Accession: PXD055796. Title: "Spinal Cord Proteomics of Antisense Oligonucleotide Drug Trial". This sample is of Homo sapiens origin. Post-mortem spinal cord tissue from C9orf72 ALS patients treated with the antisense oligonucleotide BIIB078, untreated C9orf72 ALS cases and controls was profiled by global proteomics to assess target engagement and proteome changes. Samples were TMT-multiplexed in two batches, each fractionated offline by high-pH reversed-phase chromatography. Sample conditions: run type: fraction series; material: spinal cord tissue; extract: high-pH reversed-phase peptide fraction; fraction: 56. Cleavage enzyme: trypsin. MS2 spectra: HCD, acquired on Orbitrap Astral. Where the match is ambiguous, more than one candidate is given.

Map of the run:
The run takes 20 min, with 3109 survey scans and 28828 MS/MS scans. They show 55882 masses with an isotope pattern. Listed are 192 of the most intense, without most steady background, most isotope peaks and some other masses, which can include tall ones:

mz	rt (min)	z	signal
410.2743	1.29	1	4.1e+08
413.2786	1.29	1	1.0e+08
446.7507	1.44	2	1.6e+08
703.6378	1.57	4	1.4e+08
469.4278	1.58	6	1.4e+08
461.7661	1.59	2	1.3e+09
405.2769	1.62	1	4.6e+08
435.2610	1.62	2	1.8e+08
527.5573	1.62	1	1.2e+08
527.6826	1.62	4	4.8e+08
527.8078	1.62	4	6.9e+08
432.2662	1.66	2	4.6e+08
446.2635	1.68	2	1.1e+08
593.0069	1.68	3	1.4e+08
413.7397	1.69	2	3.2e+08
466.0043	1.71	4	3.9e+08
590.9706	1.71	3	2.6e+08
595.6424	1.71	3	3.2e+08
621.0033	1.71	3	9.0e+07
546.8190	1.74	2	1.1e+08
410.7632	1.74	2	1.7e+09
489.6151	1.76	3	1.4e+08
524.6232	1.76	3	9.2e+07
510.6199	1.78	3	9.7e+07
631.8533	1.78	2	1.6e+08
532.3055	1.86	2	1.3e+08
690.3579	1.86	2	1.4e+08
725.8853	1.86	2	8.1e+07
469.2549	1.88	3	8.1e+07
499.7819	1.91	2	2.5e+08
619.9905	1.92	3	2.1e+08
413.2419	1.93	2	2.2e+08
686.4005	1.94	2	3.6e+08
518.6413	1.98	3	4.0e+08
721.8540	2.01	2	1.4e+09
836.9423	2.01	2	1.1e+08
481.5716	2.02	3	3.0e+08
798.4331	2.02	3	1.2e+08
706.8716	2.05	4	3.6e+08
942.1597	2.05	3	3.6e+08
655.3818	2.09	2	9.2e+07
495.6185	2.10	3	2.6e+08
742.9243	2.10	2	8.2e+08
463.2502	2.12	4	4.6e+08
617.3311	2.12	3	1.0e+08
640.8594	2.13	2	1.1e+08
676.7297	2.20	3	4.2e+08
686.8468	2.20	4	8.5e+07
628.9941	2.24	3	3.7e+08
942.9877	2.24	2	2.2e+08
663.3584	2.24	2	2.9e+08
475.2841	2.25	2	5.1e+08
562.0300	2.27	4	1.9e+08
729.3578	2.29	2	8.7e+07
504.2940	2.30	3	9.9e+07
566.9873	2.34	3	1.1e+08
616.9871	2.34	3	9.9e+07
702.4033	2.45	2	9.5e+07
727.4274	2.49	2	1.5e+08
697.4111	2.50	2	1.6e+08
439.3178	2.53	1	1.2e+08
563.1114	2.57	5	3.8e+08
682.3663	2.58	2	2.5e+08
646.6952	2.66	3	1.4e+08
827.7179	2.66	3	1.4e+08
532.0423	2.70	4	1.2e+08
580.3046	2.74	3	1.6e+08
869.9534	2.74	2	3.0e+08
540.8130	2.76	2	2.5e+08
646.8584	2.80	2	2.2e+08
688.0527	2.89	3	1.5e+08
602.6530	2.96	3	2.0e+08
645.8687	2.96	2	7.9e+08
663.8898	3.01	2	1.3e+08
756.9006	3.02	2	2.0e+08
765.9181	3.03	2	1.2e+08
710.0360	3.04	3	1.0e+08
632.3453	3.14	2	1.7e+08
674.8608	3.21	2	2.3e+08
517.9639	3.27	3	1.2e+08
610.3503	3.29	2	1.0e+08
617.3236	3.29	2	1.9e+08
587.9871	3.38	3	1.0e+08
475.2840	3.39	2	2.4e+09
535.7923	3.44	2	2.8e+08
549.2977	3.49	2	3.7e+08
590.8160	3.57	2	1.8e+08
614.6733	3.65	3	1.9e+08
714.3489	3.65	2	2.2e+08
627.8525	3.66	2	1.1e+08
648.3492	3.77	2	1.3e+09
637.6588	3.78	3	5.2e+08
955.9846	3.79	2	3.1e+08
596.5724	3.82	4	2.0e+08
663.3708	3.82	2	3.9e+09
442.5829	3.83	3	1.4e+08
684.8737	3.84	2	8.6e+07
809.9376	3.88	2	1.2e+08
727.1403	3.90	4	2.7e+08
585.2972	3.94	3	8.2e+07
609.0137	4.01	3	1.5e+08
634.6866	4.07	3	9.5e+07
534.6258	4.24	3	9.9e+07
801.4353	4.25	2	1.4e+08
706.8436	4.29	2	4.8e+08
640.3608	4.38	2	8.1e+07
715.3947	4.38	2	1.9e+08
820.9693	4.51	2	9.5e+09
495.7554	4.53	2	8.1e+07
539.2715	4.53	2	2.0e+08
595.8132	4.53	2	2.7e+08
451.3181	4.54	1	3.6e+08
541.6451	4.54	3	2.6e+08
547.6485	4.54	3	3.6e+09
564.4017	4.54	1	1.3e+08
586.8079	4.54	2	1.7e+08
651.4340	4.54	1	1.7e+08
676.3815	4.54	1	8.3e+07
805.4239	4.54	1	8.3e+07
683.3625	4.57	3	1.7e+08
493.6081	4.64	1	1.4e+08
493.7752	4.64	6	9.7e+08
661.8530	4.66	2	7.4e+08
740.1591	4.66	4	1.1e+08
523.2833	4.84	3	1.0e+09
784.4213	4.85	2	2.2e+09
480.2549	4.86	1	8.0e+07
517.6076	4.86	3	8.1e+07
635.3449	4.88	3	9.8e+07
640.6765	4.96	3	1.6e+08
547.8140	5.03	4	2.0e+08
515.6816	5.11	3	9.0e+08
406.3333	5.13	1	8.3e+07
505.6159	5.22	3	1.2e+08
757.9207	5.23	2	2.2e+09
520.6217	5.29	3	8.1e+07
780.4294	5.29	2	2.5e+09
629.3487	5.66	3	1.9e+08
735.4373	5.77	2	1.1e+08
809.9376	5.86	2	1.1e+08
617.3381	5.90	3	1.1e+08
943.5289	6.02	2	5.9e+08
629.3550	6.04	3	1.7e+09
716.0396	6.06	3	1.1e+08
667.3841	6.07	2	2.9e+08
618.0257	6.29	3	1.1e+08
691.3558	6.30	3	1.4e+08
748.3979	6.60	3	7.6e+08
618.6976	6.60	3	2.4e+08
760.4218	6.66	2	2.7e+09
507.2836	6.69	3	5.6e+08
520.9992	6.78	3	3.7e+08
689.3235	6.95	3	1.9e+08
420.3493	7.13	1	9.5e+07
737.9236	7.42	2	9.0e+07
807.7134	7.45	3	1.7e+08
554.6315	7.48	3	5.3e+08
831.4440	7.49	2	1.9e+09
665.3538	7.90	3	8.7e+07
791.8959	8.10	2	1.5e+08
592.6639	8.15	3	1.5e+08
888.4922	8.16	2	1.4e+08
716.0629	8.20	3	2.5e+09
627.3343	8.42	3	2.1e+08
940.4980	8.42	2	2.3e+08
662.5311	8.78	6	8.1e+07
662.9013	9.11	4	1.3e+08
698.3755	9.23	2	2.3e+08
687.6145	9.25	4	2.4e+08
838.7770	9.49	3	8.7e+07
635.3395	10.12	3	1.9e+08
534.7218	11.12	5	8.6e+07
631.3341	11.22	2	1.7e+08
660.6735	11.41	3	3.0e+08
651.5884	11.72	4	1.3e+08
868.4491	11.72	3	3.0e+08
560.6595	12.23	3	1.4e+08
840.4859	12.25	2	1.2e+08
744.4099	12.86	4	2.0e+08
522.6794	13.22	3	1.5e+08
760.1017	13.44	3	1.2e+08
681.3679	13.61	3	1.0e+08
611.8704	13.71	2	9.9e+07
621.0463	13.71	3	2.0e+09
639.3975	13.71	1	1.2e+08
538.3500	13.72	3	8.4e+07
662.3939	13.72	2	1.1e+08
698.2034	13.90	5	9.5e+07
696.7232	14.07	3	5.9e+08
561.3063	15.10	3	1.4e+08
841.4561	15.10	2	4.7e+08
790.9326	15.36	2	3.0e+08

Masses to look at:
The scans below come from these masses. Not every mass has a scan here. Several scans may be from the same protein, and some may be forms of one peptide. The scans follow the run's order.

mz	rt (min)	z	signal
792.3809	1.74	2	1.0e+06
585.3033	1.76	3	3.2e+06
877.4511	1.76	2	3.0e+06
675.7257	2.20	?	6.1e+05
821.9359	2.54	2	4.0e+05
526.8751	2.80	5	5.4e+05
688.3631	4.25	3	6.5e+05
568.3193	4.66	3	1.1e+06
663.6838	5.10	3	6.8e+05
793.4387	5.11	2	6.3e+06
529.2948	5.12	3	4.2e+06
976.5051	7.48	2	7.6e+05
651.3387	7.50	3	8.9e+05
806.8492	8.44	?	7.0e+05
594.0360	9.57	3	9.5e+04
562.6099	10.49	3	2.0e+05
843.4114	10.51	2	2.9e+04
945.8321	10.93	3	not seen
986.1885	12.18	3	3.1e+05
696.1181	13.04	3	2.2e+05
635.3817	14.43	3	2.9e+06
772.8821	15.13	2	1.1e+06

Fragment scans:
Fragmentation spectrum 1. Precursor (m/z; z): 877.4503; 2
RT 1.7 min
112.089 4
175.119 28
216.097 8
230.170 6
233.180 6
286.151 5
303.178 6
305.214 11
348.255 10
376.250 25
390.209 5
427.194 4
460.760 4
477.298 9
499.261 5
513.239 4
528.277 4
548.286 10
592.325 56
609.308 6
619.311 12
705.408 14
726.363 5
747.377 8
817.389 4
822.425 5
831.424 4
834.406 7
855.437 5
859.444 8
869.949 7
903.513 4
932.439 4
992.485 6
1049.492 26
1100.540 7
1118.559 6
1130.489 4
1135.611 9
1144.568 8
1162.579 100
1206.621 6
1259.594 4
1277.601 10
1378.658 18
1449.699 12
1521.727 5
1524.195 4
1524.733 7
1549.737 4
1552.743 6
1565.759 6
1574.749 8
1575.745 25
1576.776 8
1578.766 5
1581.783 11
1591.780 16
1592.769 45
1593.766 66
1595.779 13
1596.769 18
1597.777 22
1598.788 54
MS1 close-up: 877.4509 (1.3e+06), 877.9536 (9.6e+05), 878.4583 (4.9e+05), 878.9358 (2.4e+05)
Peptide: [TMTpro]-ATDLGGTSQAGTSQR
Posterior probability: 99%
Source protein: Zinc finger CCCH-type antiviral protein 1 (ZC3HAV1, Q7Z2W4)
Marked peaks: 175.119 = y1+ | 216.097 = internal SQ | 286.151 = y2-NH3+ | 303.178 = y2+ | 305.214 = whole tag | 348.255 = a1+ | 376.250 = b1+ | 390.209 = y3+ | 477.298 = b2+ | 548.286 = y5+ | 592.325 = b3+ | 619.311 = y6+ | 705.408 = b4+ | 747.377 = y7+ | 817.389 = y8-NH3+ | 834.406 = y8+ | 992.485 = y10+ | 1049.492 = y11+ | 1118.559 = b9-NH3+ | 1135.611 = b9+ | 1144.568 = y12-H2O+ | 1162.579 = y12+ | 1206.621 = b10+ | 1259.594 = y13-H2O+ | 1277.601 = y13+ | 1378.658 = y14+

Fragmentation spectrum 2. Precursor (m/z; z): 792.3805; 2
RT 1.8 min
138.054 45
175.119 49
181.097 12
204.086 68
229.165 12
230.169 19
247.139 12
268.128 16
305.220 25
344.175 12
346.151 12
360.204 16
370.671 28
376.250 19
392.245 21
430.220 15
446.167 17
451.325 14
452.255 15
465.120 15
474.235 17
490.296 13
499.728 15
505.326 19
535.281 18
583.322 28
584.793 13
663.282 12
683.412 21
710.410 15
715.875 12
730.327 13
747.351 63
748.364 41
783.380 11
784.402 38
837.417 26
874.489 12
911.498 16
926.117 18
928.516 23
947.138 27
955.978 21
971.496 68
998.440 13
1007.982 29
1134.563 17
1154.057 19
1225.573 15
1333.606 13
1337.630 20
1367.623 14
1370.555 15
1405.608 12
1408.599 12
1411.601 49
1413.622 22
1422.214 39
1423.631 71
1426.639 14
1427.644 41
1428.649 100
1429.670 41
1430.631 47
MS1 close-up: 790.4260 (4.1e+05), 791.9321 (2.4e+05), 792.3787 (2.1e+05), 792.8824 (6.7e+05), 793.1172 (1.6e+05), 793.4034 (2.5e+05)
Peptide: [TMTpro]-SIC[Carbamidomethyl]GDC[Carbamidomethyl]VQGQR
Posterior probability: 90%
Source protein: Collagen alpha-1(XVI) chain (COL16A1, Q07092)
Marked peaks: 175.119 = y1+ | 360.204 = y3+ | 392.245 = b1+ | 505.326 = b2+ | 730.327 = y6-NH3+ | 747.351 = y6+ | 783.380 = parent-H2O++ | 837.417 = b5+

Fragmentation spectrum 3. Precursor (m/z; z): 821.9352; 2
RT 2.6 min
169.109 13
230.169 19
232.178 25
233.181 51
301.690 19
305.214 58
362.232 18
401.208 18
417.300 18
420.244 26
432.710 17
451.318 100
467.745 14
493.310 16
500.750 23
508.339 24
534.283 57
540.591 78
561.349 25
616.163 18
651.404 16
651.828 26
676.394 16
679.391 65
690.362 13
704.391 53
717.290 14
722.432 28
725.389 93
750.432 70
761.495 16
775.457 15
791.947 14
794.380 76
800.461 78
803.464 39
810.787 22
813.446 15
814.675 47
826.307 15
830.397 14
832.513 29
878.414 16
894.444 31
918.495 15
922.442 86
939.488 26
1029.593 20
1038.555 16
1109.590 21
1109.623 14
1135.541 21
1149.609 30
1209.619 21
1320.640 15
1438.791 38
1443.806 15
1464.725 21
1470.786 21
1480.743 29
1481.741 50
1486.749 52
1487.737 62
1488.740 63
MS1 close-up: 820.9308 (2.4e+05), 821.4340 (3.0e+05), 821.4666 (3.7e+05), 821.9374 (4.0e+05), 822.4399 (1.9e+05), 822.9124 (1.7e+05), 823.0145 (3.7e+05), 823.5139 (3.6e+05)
Peptide: [TMTpro]-GGN[Deamidated]AVVDGC[Carbamidomethyl]GK[TMTpro]
Posterior probability: 85%
Source protein: Glutamate--cysteine ligase catalytic subunit (GCLC, P48506)
Marked peaks: 305.214 = whole tag | 362.232 = b1+ | 451.318 = y1+ | 508.339 = y2+ | 534.283 = b3+ | 676.394 = a5+ | 704.391 = b5+ | 725.389 = y4+ | 775.457 = a6+ | 803.464 = b6+ | 918.495 = b7+ | 939.488 = y6+ | 1038.555 = y7+ | 1109.590 = y8+ | 1135.541 = b9+

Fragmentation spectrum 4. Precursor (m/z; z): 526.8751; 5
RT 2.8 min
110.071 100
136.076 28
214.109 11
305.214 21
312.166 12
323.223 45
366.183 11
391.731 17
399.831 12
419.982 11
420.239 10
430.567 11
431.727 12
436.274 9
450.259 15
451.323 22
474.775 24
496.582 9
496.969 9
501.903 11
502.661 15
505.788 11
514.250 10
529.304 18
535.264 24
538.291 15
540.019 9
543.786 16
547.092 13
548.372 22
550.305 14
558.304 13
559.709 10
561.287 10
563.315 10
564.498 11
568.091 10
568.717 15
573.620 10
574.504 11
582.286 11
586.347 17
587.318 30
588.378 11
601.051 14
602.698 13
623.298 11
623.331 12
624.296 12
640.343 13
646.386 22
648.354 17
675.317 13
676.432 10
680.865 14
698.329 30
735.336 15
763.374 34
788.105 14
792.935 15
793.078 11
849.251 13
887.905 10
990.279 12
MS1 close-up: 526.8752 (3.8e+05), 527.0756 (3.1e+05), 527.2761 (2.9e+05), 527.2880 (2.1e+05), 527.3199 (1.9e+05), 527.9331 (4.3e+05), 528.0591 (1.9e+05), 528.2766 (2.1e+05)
Peptide: [TMTpro]-LDDDLEHQGGHVLDHGHK[TMTpro]
Posterior probability: 90%
Source protein: Kininogen-1 (KNG1, P01042)
Marked peaks: 110.071 = Imm-H | 305.214 = whole tag | 391.731 = y4++ | 451.323 = y1+ | 505.788 = y6++ | 588.378 = y2+ | 623.331 = y14+++ | 648.354 = b3+ | 680.865 = y10++ | 763.374 = b4+

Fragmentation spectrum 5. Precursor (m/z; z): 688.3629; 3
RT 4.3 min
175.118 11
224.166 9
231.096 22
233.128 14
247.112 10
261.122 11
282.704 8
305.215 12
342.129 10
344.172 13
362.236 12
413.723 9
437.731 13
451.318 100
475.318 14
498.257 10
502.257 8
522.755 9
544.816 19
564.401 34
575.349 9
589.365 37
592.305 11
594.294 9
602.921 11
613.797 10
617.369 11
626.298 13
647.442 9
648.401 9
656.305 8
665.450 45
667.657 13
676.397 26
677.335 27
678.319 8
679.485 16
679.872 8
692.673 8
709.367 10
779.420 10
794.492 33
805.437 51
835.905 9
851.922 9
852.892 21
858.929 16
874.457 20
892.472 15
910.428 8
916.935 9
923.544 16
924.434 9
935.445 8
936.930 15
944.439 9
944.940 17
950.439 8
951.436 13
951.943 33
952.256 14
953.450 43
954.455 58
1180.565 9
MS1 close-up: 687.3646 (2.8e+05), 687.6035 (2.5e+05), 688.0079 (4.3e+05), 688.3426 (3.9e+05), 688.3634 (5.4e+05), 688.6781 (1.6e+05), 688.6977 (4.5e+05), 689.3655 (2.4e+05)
Peptide: [TMTpro]-GLNSESM[Oxidation]TEETLK[TMTpro]
Posterior probability: 99%
Source protein: Carbamoyl-phosphate synthase [ammonia], mitochondrial (CPS1, P31327)
Marked peaks: 282.704 = y2++ | 305.215 = whole tag | 362.236 = b1+ | 451.318 = y1+ | 475.318 = b2+ | 564.401 = y2+ | 589.365 = b3+ | 647.442 = y3-H2O+ | 648.401 = a4+ | 665.450 = y3+ | 676.397 = b4+ | 794.492 = y4+ | 805.437 = b5+ | 874.457 = b6-H2O+ | 892.472 = b6+ | 923.544 = y5+

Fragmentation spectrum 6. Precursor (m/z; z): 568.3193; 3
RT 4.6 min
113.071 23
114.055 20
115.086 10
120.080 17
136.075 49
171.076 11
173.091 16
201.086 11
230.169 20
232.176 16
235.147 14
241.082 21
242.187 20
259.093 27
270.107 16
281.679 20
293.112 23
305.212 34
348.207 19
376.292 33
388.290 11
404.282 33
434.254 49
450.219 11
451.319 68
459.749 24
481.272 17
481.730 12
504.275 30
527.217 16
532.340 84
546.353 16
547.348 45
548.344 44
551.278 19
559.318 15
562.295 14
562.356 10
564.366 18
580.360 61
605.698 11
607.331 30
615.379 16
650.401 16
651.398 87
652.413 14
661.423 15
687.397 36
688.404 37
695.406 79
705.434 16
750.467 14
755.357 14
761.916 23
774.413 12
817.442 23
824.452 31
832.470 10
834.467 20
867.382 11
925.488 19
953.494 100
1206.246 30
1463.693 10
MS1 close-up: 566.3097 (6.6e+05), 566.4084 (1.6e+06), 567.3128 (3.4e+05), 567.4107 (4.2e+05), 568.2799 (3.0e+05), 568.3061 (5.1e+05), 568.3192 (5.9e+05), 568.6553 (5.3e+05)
Peptide: [TMTpro]-VQYEEVAEK[TMTpro]
Posterior probability: 99%
Source protein: Vacuolar protein sorting-associated protein 52 homolog (VPS52, Q8N1B4)
Marked peaks: 136.075 = Imm-Y | 281.679 = y2-H2O++ | 305.212 = whole tag | 404.282 = b1+ | 451.319 = y1+ | 532.340 = b2+ | 562.356 = y2-H2O+ | 580.360 = y2+ | 651.398 = y3+ | 695.406 = b3+ | 750.467 = y4+ | 824.452 = b4+ | 925.488 = a5+ | 953.494 = b5+

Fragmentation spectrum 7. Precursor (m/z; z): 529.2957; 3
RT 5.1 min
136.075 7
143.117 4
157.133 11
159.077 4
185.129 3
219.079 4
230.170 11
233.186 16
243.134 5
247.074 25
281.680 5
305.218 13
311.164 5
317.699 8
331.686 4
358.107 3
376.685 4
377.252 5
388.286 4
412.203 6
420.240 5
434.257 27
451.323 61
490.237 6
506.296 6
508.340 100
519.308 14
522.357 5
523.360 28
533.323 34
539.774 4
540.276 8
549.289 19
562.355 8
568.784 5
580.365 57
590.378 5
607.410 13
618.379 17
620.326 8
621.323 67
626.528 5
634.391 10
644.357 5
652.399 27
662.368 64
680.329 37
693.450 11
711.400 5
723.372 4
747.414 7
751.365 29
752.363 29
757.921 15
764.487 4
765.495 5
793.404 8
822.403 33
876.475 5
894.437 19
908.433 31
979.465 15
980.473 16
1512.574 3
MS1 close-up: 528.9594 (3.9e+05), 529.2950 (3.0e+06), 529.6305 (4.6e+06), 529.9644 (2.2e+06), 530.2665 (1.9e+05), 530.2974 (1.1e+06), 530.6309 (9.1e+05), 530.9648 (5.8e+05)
Peptide: [TMTpro]-EVEMDAVGK[TMTpro]
Posterior probability: 99%
Source protein: Carbamoyl-phosphate synthase [ammonia], mitochondrial (CPS1, P31327)
Marked peaks: 434.257 = b1+ | 451.323 = y1+ | 508.340 = y2+ | 533.323 = b2+ | 590.378 = y3-NH3+ | 607.410 = y3+ | 644.357 = b3-H2O+ | 662.368 = b3+ | 793.404 = b4+ | 908.433 = b5+ | 979.465 = b6+ | 980.473 = b6+ M+1

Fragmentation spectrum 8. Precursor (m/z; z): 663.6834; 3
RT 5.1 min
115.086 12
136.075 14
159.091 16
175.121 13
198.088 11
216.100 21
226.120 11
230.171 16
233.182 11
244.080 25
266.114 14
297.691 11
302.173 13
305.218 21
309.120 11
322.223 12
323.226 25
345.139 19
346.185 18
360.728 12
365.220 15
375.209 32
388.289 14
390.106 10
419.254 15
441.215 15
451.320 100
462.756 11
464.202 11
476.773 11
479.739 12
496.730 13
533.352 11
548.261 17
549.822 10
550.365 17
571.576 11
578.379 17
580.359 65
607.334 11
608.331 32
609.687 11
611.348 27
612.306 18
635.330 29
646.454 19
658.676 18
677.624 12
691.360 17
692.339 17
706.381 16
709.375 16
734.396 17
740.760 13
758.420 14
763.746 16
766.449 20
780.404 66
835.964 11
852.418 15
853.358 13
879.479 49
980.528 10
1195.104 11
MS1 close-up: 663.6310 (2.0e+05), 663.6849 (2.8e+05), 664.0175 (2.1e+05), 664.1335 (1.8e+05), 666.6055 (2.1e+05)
Peptide: [TMTpro]-STDTAVTNEWEK[TMTpro]
Posterior probability: 99%
Source protein: Band 4.1-like protein 3 (EPB41L3, Q9Y2J2)
Marked peaks: 159.091 = Imm-W | 305.218 = whole tag | 375.209 = y3-NH3++ | 451.320 = y1+ | 580.359 = y2+ | 608.331 = b3+ | 691.360 = y9++ | 709.375 = b4+ | 766.449 = y3+ | 780.404 = b5+ | 879.479 = b6+ | 980.528 = b7+

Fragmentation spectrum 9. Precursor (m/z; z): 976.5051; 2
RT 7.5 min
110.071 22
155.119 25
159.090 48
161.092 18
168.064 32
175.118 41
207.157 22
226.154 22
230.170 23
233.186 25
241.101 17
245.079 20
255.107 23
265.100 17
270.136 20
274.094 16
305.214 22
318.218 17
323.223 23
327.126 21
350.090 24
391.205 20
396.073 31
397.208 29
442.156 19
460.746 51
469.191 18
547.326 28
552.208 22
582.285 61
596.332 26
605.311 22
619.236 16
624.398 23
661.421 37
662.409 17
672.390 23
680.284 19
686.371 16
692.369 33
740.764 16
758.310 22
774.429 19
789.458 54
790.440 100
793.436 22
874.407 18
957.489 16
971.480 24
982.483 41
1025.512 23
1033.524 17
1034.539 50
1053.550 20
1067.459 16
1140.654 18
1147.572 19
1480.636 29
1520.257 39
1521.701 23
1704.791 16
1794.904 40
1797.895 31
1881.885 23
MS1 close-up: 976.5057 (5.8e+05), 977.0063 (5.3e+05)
Peptide: [TMTpro]-QQMLDQDELLASTR
Posterior probability: 90%
Source protein: Kinesin heavy chain isoform 5C (KIF5C, O60282)
Marked peaks: 175.118 = y1+ | 547.326 = y5+ | 692.369 = b3+ | 789.458 = y7+ | 1147.572 = y10+

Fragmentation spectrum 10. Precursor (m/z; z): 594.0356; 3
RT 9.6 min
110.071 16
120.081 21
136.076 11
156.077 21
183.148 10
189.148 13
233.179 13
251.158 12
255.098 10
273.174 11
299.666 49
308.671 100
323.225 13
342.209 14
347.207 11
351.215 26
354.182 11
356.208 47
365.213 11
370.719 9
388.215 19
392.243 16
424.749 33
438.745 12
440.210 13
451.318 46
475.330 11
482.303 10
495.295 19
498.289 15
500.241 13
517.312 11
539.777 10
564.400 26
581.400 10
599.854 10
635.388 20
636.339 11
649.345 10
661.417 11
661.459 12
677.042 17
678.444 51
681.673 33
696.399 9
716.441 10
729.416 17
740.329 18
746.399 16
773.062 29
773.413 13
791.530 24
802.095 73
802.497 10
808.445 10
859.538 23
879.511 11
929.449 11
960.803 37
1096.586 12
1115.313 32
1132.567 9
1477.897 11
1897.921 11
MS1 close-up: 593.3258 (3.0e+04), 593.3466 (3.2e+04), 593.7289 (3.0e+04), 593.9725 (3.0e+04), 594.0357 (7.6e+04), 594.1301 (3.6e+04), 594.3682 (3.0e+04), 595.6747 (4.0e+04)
Peptide: [TMTpro]-SHSIFLINIK[TMTpro]
Posterior probability: 99%
Source protein: Kinesin heavy chain isoform 5C (KIF5C, O60282) (or a close relative)
Marked peaks: 110.071 = Imm-H | 120.081 = Imm-F | 299.666 = b3-H2O++ | 308.671 = b3++ | 356.208 = b4-H2O++ | 365.213 = b4++ | 392.243 = b1+ | 438.745 = b5++ | 451.318 = y1+ | 495.295 = b6++ | 564.400 = y2+ | 599.854 = b8-H2O++ | 661.417 = y3-NH3+ | 678.444 = y3+ | 729.416 = b4+ | 791.530 = y4+

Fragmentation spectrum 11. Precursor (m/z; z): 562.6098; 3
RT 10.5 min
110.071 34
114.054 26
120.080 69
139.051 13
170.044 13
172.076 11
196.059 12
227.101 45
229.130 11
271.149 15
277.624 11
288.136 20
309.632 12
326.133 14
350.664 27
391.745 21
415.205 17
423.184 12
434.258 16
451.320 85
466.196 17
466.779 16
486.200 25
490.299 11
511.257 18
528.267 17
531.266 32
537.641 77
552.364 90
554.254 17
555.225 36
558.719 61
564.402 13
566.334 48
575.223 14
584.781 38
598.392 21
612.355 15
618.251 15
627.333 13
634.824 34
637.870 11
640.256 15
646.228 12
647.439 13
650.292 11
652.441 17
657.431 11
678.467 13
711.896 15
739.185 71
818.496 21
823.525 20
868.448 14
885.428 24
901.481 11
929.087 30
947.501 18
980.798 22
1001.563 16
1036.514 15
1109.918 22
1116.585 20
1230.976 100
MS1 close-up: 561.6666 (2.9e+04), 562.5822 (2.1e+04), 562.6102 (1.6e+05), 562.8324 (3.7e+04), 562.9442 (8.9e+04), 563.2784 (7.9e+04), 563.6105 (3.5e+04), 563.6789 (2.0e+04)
Peptide: [Acetyl]-ADPEVC[Carbamidomethyl]C[Carbamidomethyl]FITK[TMTpro]
Posterior probability: 98%
Source protein: Zinc finger CCCH-type antiviral protein 1 (ZC3HAV1, Q7Z2W4)
Marked peaks: 114.054 = b1+ | 120.080 = Imm-F | 326.133 = b3+ | 451.320 = y1+ | 552.364 = y2+ | 647.439 = y3-H2O+

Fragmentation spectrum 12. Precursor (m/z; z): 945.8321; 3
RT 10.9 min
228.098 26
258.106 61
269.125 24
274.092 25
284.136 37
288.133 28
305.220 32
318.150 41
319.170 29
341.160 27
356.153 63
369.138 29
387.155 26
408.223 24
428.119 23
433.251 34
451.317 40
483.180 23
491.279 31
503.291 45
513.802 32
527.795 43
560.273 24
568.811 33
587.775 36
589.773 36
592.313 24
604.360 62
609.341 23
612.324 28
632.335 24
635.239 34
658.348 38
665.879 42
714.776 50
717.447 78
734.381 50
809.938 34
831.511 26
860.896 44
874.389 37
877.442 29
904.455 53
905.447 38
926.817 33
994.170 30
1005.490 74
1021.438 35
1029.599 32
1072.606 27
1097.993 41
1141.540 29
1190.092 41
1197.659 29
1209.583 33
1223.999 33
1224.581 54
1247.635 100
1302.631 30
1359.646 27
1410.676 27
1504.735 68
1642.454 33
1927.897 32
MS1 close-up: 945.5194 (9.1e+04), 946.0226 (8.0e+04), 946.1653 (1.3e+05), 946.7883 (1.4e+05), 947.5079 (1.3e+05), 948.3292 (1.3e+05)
Peptide: [TMTpro]-EGILQ[Deamidated]SRQIQEEITGNTEALSGR picked at isotope +1
Posterior probability: 60%
Other candidates: [TMTpro]-EGILQSRQ[Deamidated]IQEEITGNTEALSGR picked at isotope +1, probability 30%
Source protein: Alpha-parvin (PARVA, Q9NVD7)
Marked peaks, taking the likeliest candidate: 319.170 = y3+ | 491.279 = b2+ | 503.291 = y5+ | 604.360 = b3+ | 609.341 = b8++ | 632.335 = y6+ | 665.879 = b9++ | 717.447 = b4+ | 904.455 = y9+ | 1005.490 = y10+ | 1072.606 = b7-NH3+ | 1247.635 = y12+ | 1359.646 = y13-NH3+ | 1504.735 = y14+

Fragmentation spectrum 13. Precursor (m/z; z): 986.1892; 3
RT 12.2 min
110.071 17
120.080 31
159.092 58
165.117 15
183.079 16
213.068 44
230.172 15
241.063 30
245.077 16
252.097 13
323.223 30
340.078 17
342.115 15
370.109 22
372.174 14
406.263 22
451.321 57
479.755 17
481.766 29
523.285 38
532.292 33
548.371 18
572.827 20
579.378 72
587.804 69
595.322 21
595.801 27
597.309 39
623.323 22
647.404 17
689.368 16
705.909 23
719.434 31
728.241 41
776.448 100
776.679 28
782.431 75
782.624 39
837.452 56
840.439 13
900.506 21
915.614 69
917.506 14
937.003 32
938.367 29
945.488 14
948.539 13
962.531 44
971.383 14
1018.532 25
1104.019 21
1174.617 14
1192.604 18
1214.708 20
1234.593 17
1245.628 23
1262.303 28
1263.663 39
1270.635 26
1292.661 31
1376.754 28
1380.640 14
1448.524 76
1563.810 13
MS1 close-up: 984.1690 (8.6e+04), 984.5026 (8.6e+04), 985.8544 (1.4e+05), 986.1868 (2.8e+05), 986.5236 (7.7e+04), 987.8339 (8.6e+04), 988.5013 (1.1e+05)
Peptide: [TMTpro]-TQLEWTEAILEDEQTQ[Deamidated]RQK[TMTpro] picked at isotope +1
Posterior probability: 45%
Other candidates: [TMTpro]-TQLEWTEAILEDEQ[Deamidated]TQRQK[TMTpro] picked at isotope +1, probability 40%
Source protein: Ribosome-binding protein 1 (RRBP1, Q9P2E9)
Marked peaks, taking the likeliest candidate: 159.092 = Imm-W | 406.263 = b1+ | 451.321 = y1+ | 579.378 = y2+ | 647.404 = b3+ | 776.448 = b4+ | 945.488 = b5-NH3+ | 948.539 = y5-NH3+ | 962.531 = b5+ | 1174.617 = b7-H2O+ | 1192.604 = b7+ | 1245.628 = b8-H2O+ | 1263.663 = b8+ | 1376.754 = b9+

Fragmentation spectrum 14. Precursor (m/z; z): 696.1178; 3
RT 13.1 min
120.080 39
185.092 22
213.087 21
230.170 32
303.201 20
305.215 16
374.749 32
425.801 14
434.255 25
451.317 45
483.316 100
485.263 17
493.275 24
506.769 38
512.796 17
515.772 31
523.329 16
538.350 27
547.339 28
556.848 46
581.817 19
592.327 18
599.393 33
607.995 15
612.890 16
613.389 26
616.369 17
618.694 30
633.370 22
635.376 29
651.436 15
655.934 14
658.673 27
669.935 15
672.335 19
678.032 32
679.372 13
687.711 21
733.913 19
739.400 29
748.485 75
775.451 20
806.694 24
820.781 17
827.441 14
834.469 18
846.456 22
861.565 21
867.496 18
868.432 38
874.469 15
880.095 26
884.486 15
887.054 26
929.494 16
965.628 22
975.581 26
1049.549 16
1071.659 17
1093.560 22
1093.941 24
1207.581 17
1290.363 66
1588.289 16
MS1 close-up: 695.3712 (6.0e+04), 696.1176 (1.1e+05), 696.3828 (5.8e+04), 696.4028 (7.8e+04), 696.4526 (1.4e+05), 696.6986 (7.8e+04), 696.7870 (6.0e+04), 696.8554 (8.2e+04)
Peptide: [TMTpro]-K[TMTpro]LDFLIPLSK[TMTpro]
Posterior probability: 99%
Source protein: Glutamate--cysteine ligase catalytic subunit (GCLC, P48506)
Marked peaks: 120.080 = Imm-F | 305.215 = whole tag | 374.749 = y4++ | 425.801 = b2++ | 451.317 = y1+ | 483.316 = b3++ | 538.350 = y2+ | 556.848 = b4++ | 613.389 = b5++ | 651.436 = y3+ | 669.935 = b6++ | 748.485 = y4+ | 861.565 = y5+ | 965.628 = b3+

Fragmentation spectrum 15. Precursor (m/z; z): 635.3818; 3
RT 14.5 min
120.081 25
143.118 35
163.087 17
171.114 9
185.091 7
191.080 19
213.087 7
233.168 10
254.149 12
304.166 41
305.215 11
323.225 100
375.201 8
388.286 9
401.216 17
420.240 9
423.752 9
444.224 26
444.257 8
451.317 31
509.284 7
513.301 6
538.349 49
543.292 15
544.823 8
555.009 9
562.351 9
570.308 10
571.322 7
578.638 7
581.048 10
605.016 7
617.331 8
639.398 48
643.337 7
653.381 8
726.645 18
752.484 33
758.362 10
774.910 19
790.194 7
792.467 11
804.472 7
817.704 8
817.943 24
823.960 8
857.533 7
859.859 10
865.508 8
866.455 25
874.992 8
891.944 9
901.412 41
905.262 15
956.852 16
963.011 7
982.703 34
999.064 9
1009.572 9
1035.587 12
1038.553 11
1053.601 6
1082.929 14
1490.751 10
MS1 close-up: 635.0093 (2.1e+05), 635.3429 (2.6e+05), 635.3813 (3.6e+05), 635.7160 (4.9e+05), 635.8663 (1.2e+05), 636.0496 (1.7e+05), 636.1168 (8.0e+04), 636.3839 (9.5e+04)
Peptide: unidentified

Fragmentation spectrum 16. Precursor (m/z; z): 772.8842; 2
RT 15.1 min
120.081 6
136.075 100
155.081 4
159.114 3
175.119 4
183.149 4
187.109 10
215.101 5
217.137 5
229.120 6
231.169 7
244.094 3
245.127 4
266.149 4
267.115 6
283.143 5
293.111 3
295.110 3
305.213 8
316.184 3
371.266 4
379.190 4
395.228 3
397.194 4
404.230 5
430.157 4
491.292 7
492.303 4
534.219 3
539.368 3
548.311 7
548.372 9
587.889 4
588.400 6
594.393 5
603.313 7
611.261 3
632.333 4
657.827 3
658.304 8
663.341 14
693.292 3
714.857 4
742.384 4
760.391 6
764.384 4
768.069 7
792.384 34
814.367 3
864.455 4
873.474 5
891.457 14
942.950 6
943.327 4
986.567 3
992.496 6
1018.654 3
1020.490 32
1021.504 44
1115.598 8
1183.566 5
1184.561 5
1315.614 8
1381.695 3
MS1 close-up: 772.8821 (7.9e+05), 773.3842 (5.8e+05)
Peptide: [TMTpro]-WGDEVEYMLV
Posterior probability: 99%
Source protein: Glutamate--cysteine ligase catalytic subunit (GCLC, P48506)
Marked peaks: 136.075 = Imm-Y | 229.120 = internal EV | 231.169 = y2+ | 267.115 = internal YM-CO | 293.111 = internal EY | 295.110 = internal YM | 305.213 = whole tag | 491.292 = b1+ | 548.311 = b2+ | 663.341 = b3+ | 764.384 = a4+ | 792.384 = b4+ | 891.457 = b5+ | 992.496 = a6+ | 1020.490 = b6+ | 1183.566 = b7+ | 1184.561 = b7+ M+1

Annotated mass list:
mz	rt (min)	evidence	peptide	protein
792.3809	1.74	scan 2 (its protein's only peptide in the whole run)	[TMTpro]-SIC[Carbamidomethyl]GDC[Carbamidomethyl]VQGQR	COL16A1 (rests on one peptide)
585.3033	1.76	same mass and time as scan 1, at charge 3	[TMTpro]-ATDLGGTSQAGTSQR	ZC3HAV1
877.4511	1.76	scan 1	[TMTpro]-ATDLGGTSQAGTSQR	ZC3HAV1
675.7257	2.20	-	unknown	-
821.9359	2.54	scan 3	[TMTpro]-GGN[Deamidated]AVVDGC[Carbamidomethyl]GK[TMTpro]	GCLC
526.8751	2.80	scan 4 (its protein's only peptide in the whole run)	[TMTpro]-LDDDLEHQGGHVLDHGHK[TMTpro]	KNG1 (rests on one peptide)
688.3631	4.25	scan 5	[TMTpro]-GLNSESM[Oxidation]TEETLK[TMTpro]	CPS1
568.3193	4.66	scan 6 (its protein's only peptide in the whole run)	[TMTpro]-VQYEEVAEK[TMTpro]	VPS52 (rests on one peptide)
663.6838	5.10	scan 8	[TMTpro]-STDTAVTNEWEK[TMTpro]	EPB41L3
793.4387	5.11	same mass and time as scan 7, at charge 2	[TMTpro]-EVEMDAVGK[TMTpro]	CPS1
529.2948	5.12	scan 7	[TMTpro]-EVEMDAVGK[TMTpro]	CPS1
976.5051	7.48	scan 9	[TMTpro]-QQMLDQDELLASTR	KIF5C
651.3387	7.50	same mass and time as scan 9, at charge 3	[TMTpro]-QQMLDQDELLASTR	KIF5C
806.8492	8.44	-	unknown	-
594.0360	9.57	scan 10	[TMTpro]-SHSIFLINIK[TMTpro]	KIF5C (or a close relative)
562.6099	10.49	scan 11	[Acetyl]-ADPEVC[Carbamidomethyl]C[Carbamidomethyl]FITK[TMTpro]	ZC3HAV1
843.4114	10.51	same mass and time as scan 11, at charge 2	[Acetyl]-ADPEVC[Carbamidomethyl]C[Carbamidomethyl]FITK[TMTpro]	ZC3HAV1
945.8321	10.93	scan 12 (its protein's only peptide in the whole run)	[TMTpro]-EGILQ[Deamidated]SRQIQEEITGNTEALSGR picked at isotope +1 (uncertain)	PARVA (rests on one peptide)
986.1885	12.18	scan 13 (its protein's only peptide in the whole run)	[TMTpro]-TQLEWTEAILEDEQTQ[Deamidated]RQK[TMTpro] picked at isotope +1 (uncertain)	RRBP1 (rests on one peptide)
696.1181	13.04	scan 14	[TMTpro]-K[TMTpro]LDFLIPLSK[TMTpro]	GCLC
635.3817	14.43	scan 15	unknown	-
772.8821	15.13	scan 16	[TMTpro]-WGDEVEYMLV	GCLC

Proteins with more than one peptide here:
- Scans 1 and 11: 2 peptides of Zinc finger CCCH-type antiviral protein 1 (ZC3HAV1, Q7Z2W4). These scans cover residues 2-12 and 315-329 of its 902 residues.
- Scans 3, 14 and 16: 3 peptides of Glutamate--cysteine ligase catalytic subunit (GCLC, P48506). These scans cover residues 47-56, 456-465 and 493-503 of its 637 residues.
- Scans 5 and 7: 2 peptides of Carbamoyl-phosphate synthase [ammonia], mitochondrial (CPS1, P31327). These scans cover residues 893-905 and 1175-1183 of its 1500 residues.
- Scans 9 and 10: 2 peptides of Kinesin heavy chain isoform 5C (KIF5C, O60282). These scans cover residues 205-214 and 447-460 of its 957 residues. 1 of the peptides could also come from a close relative.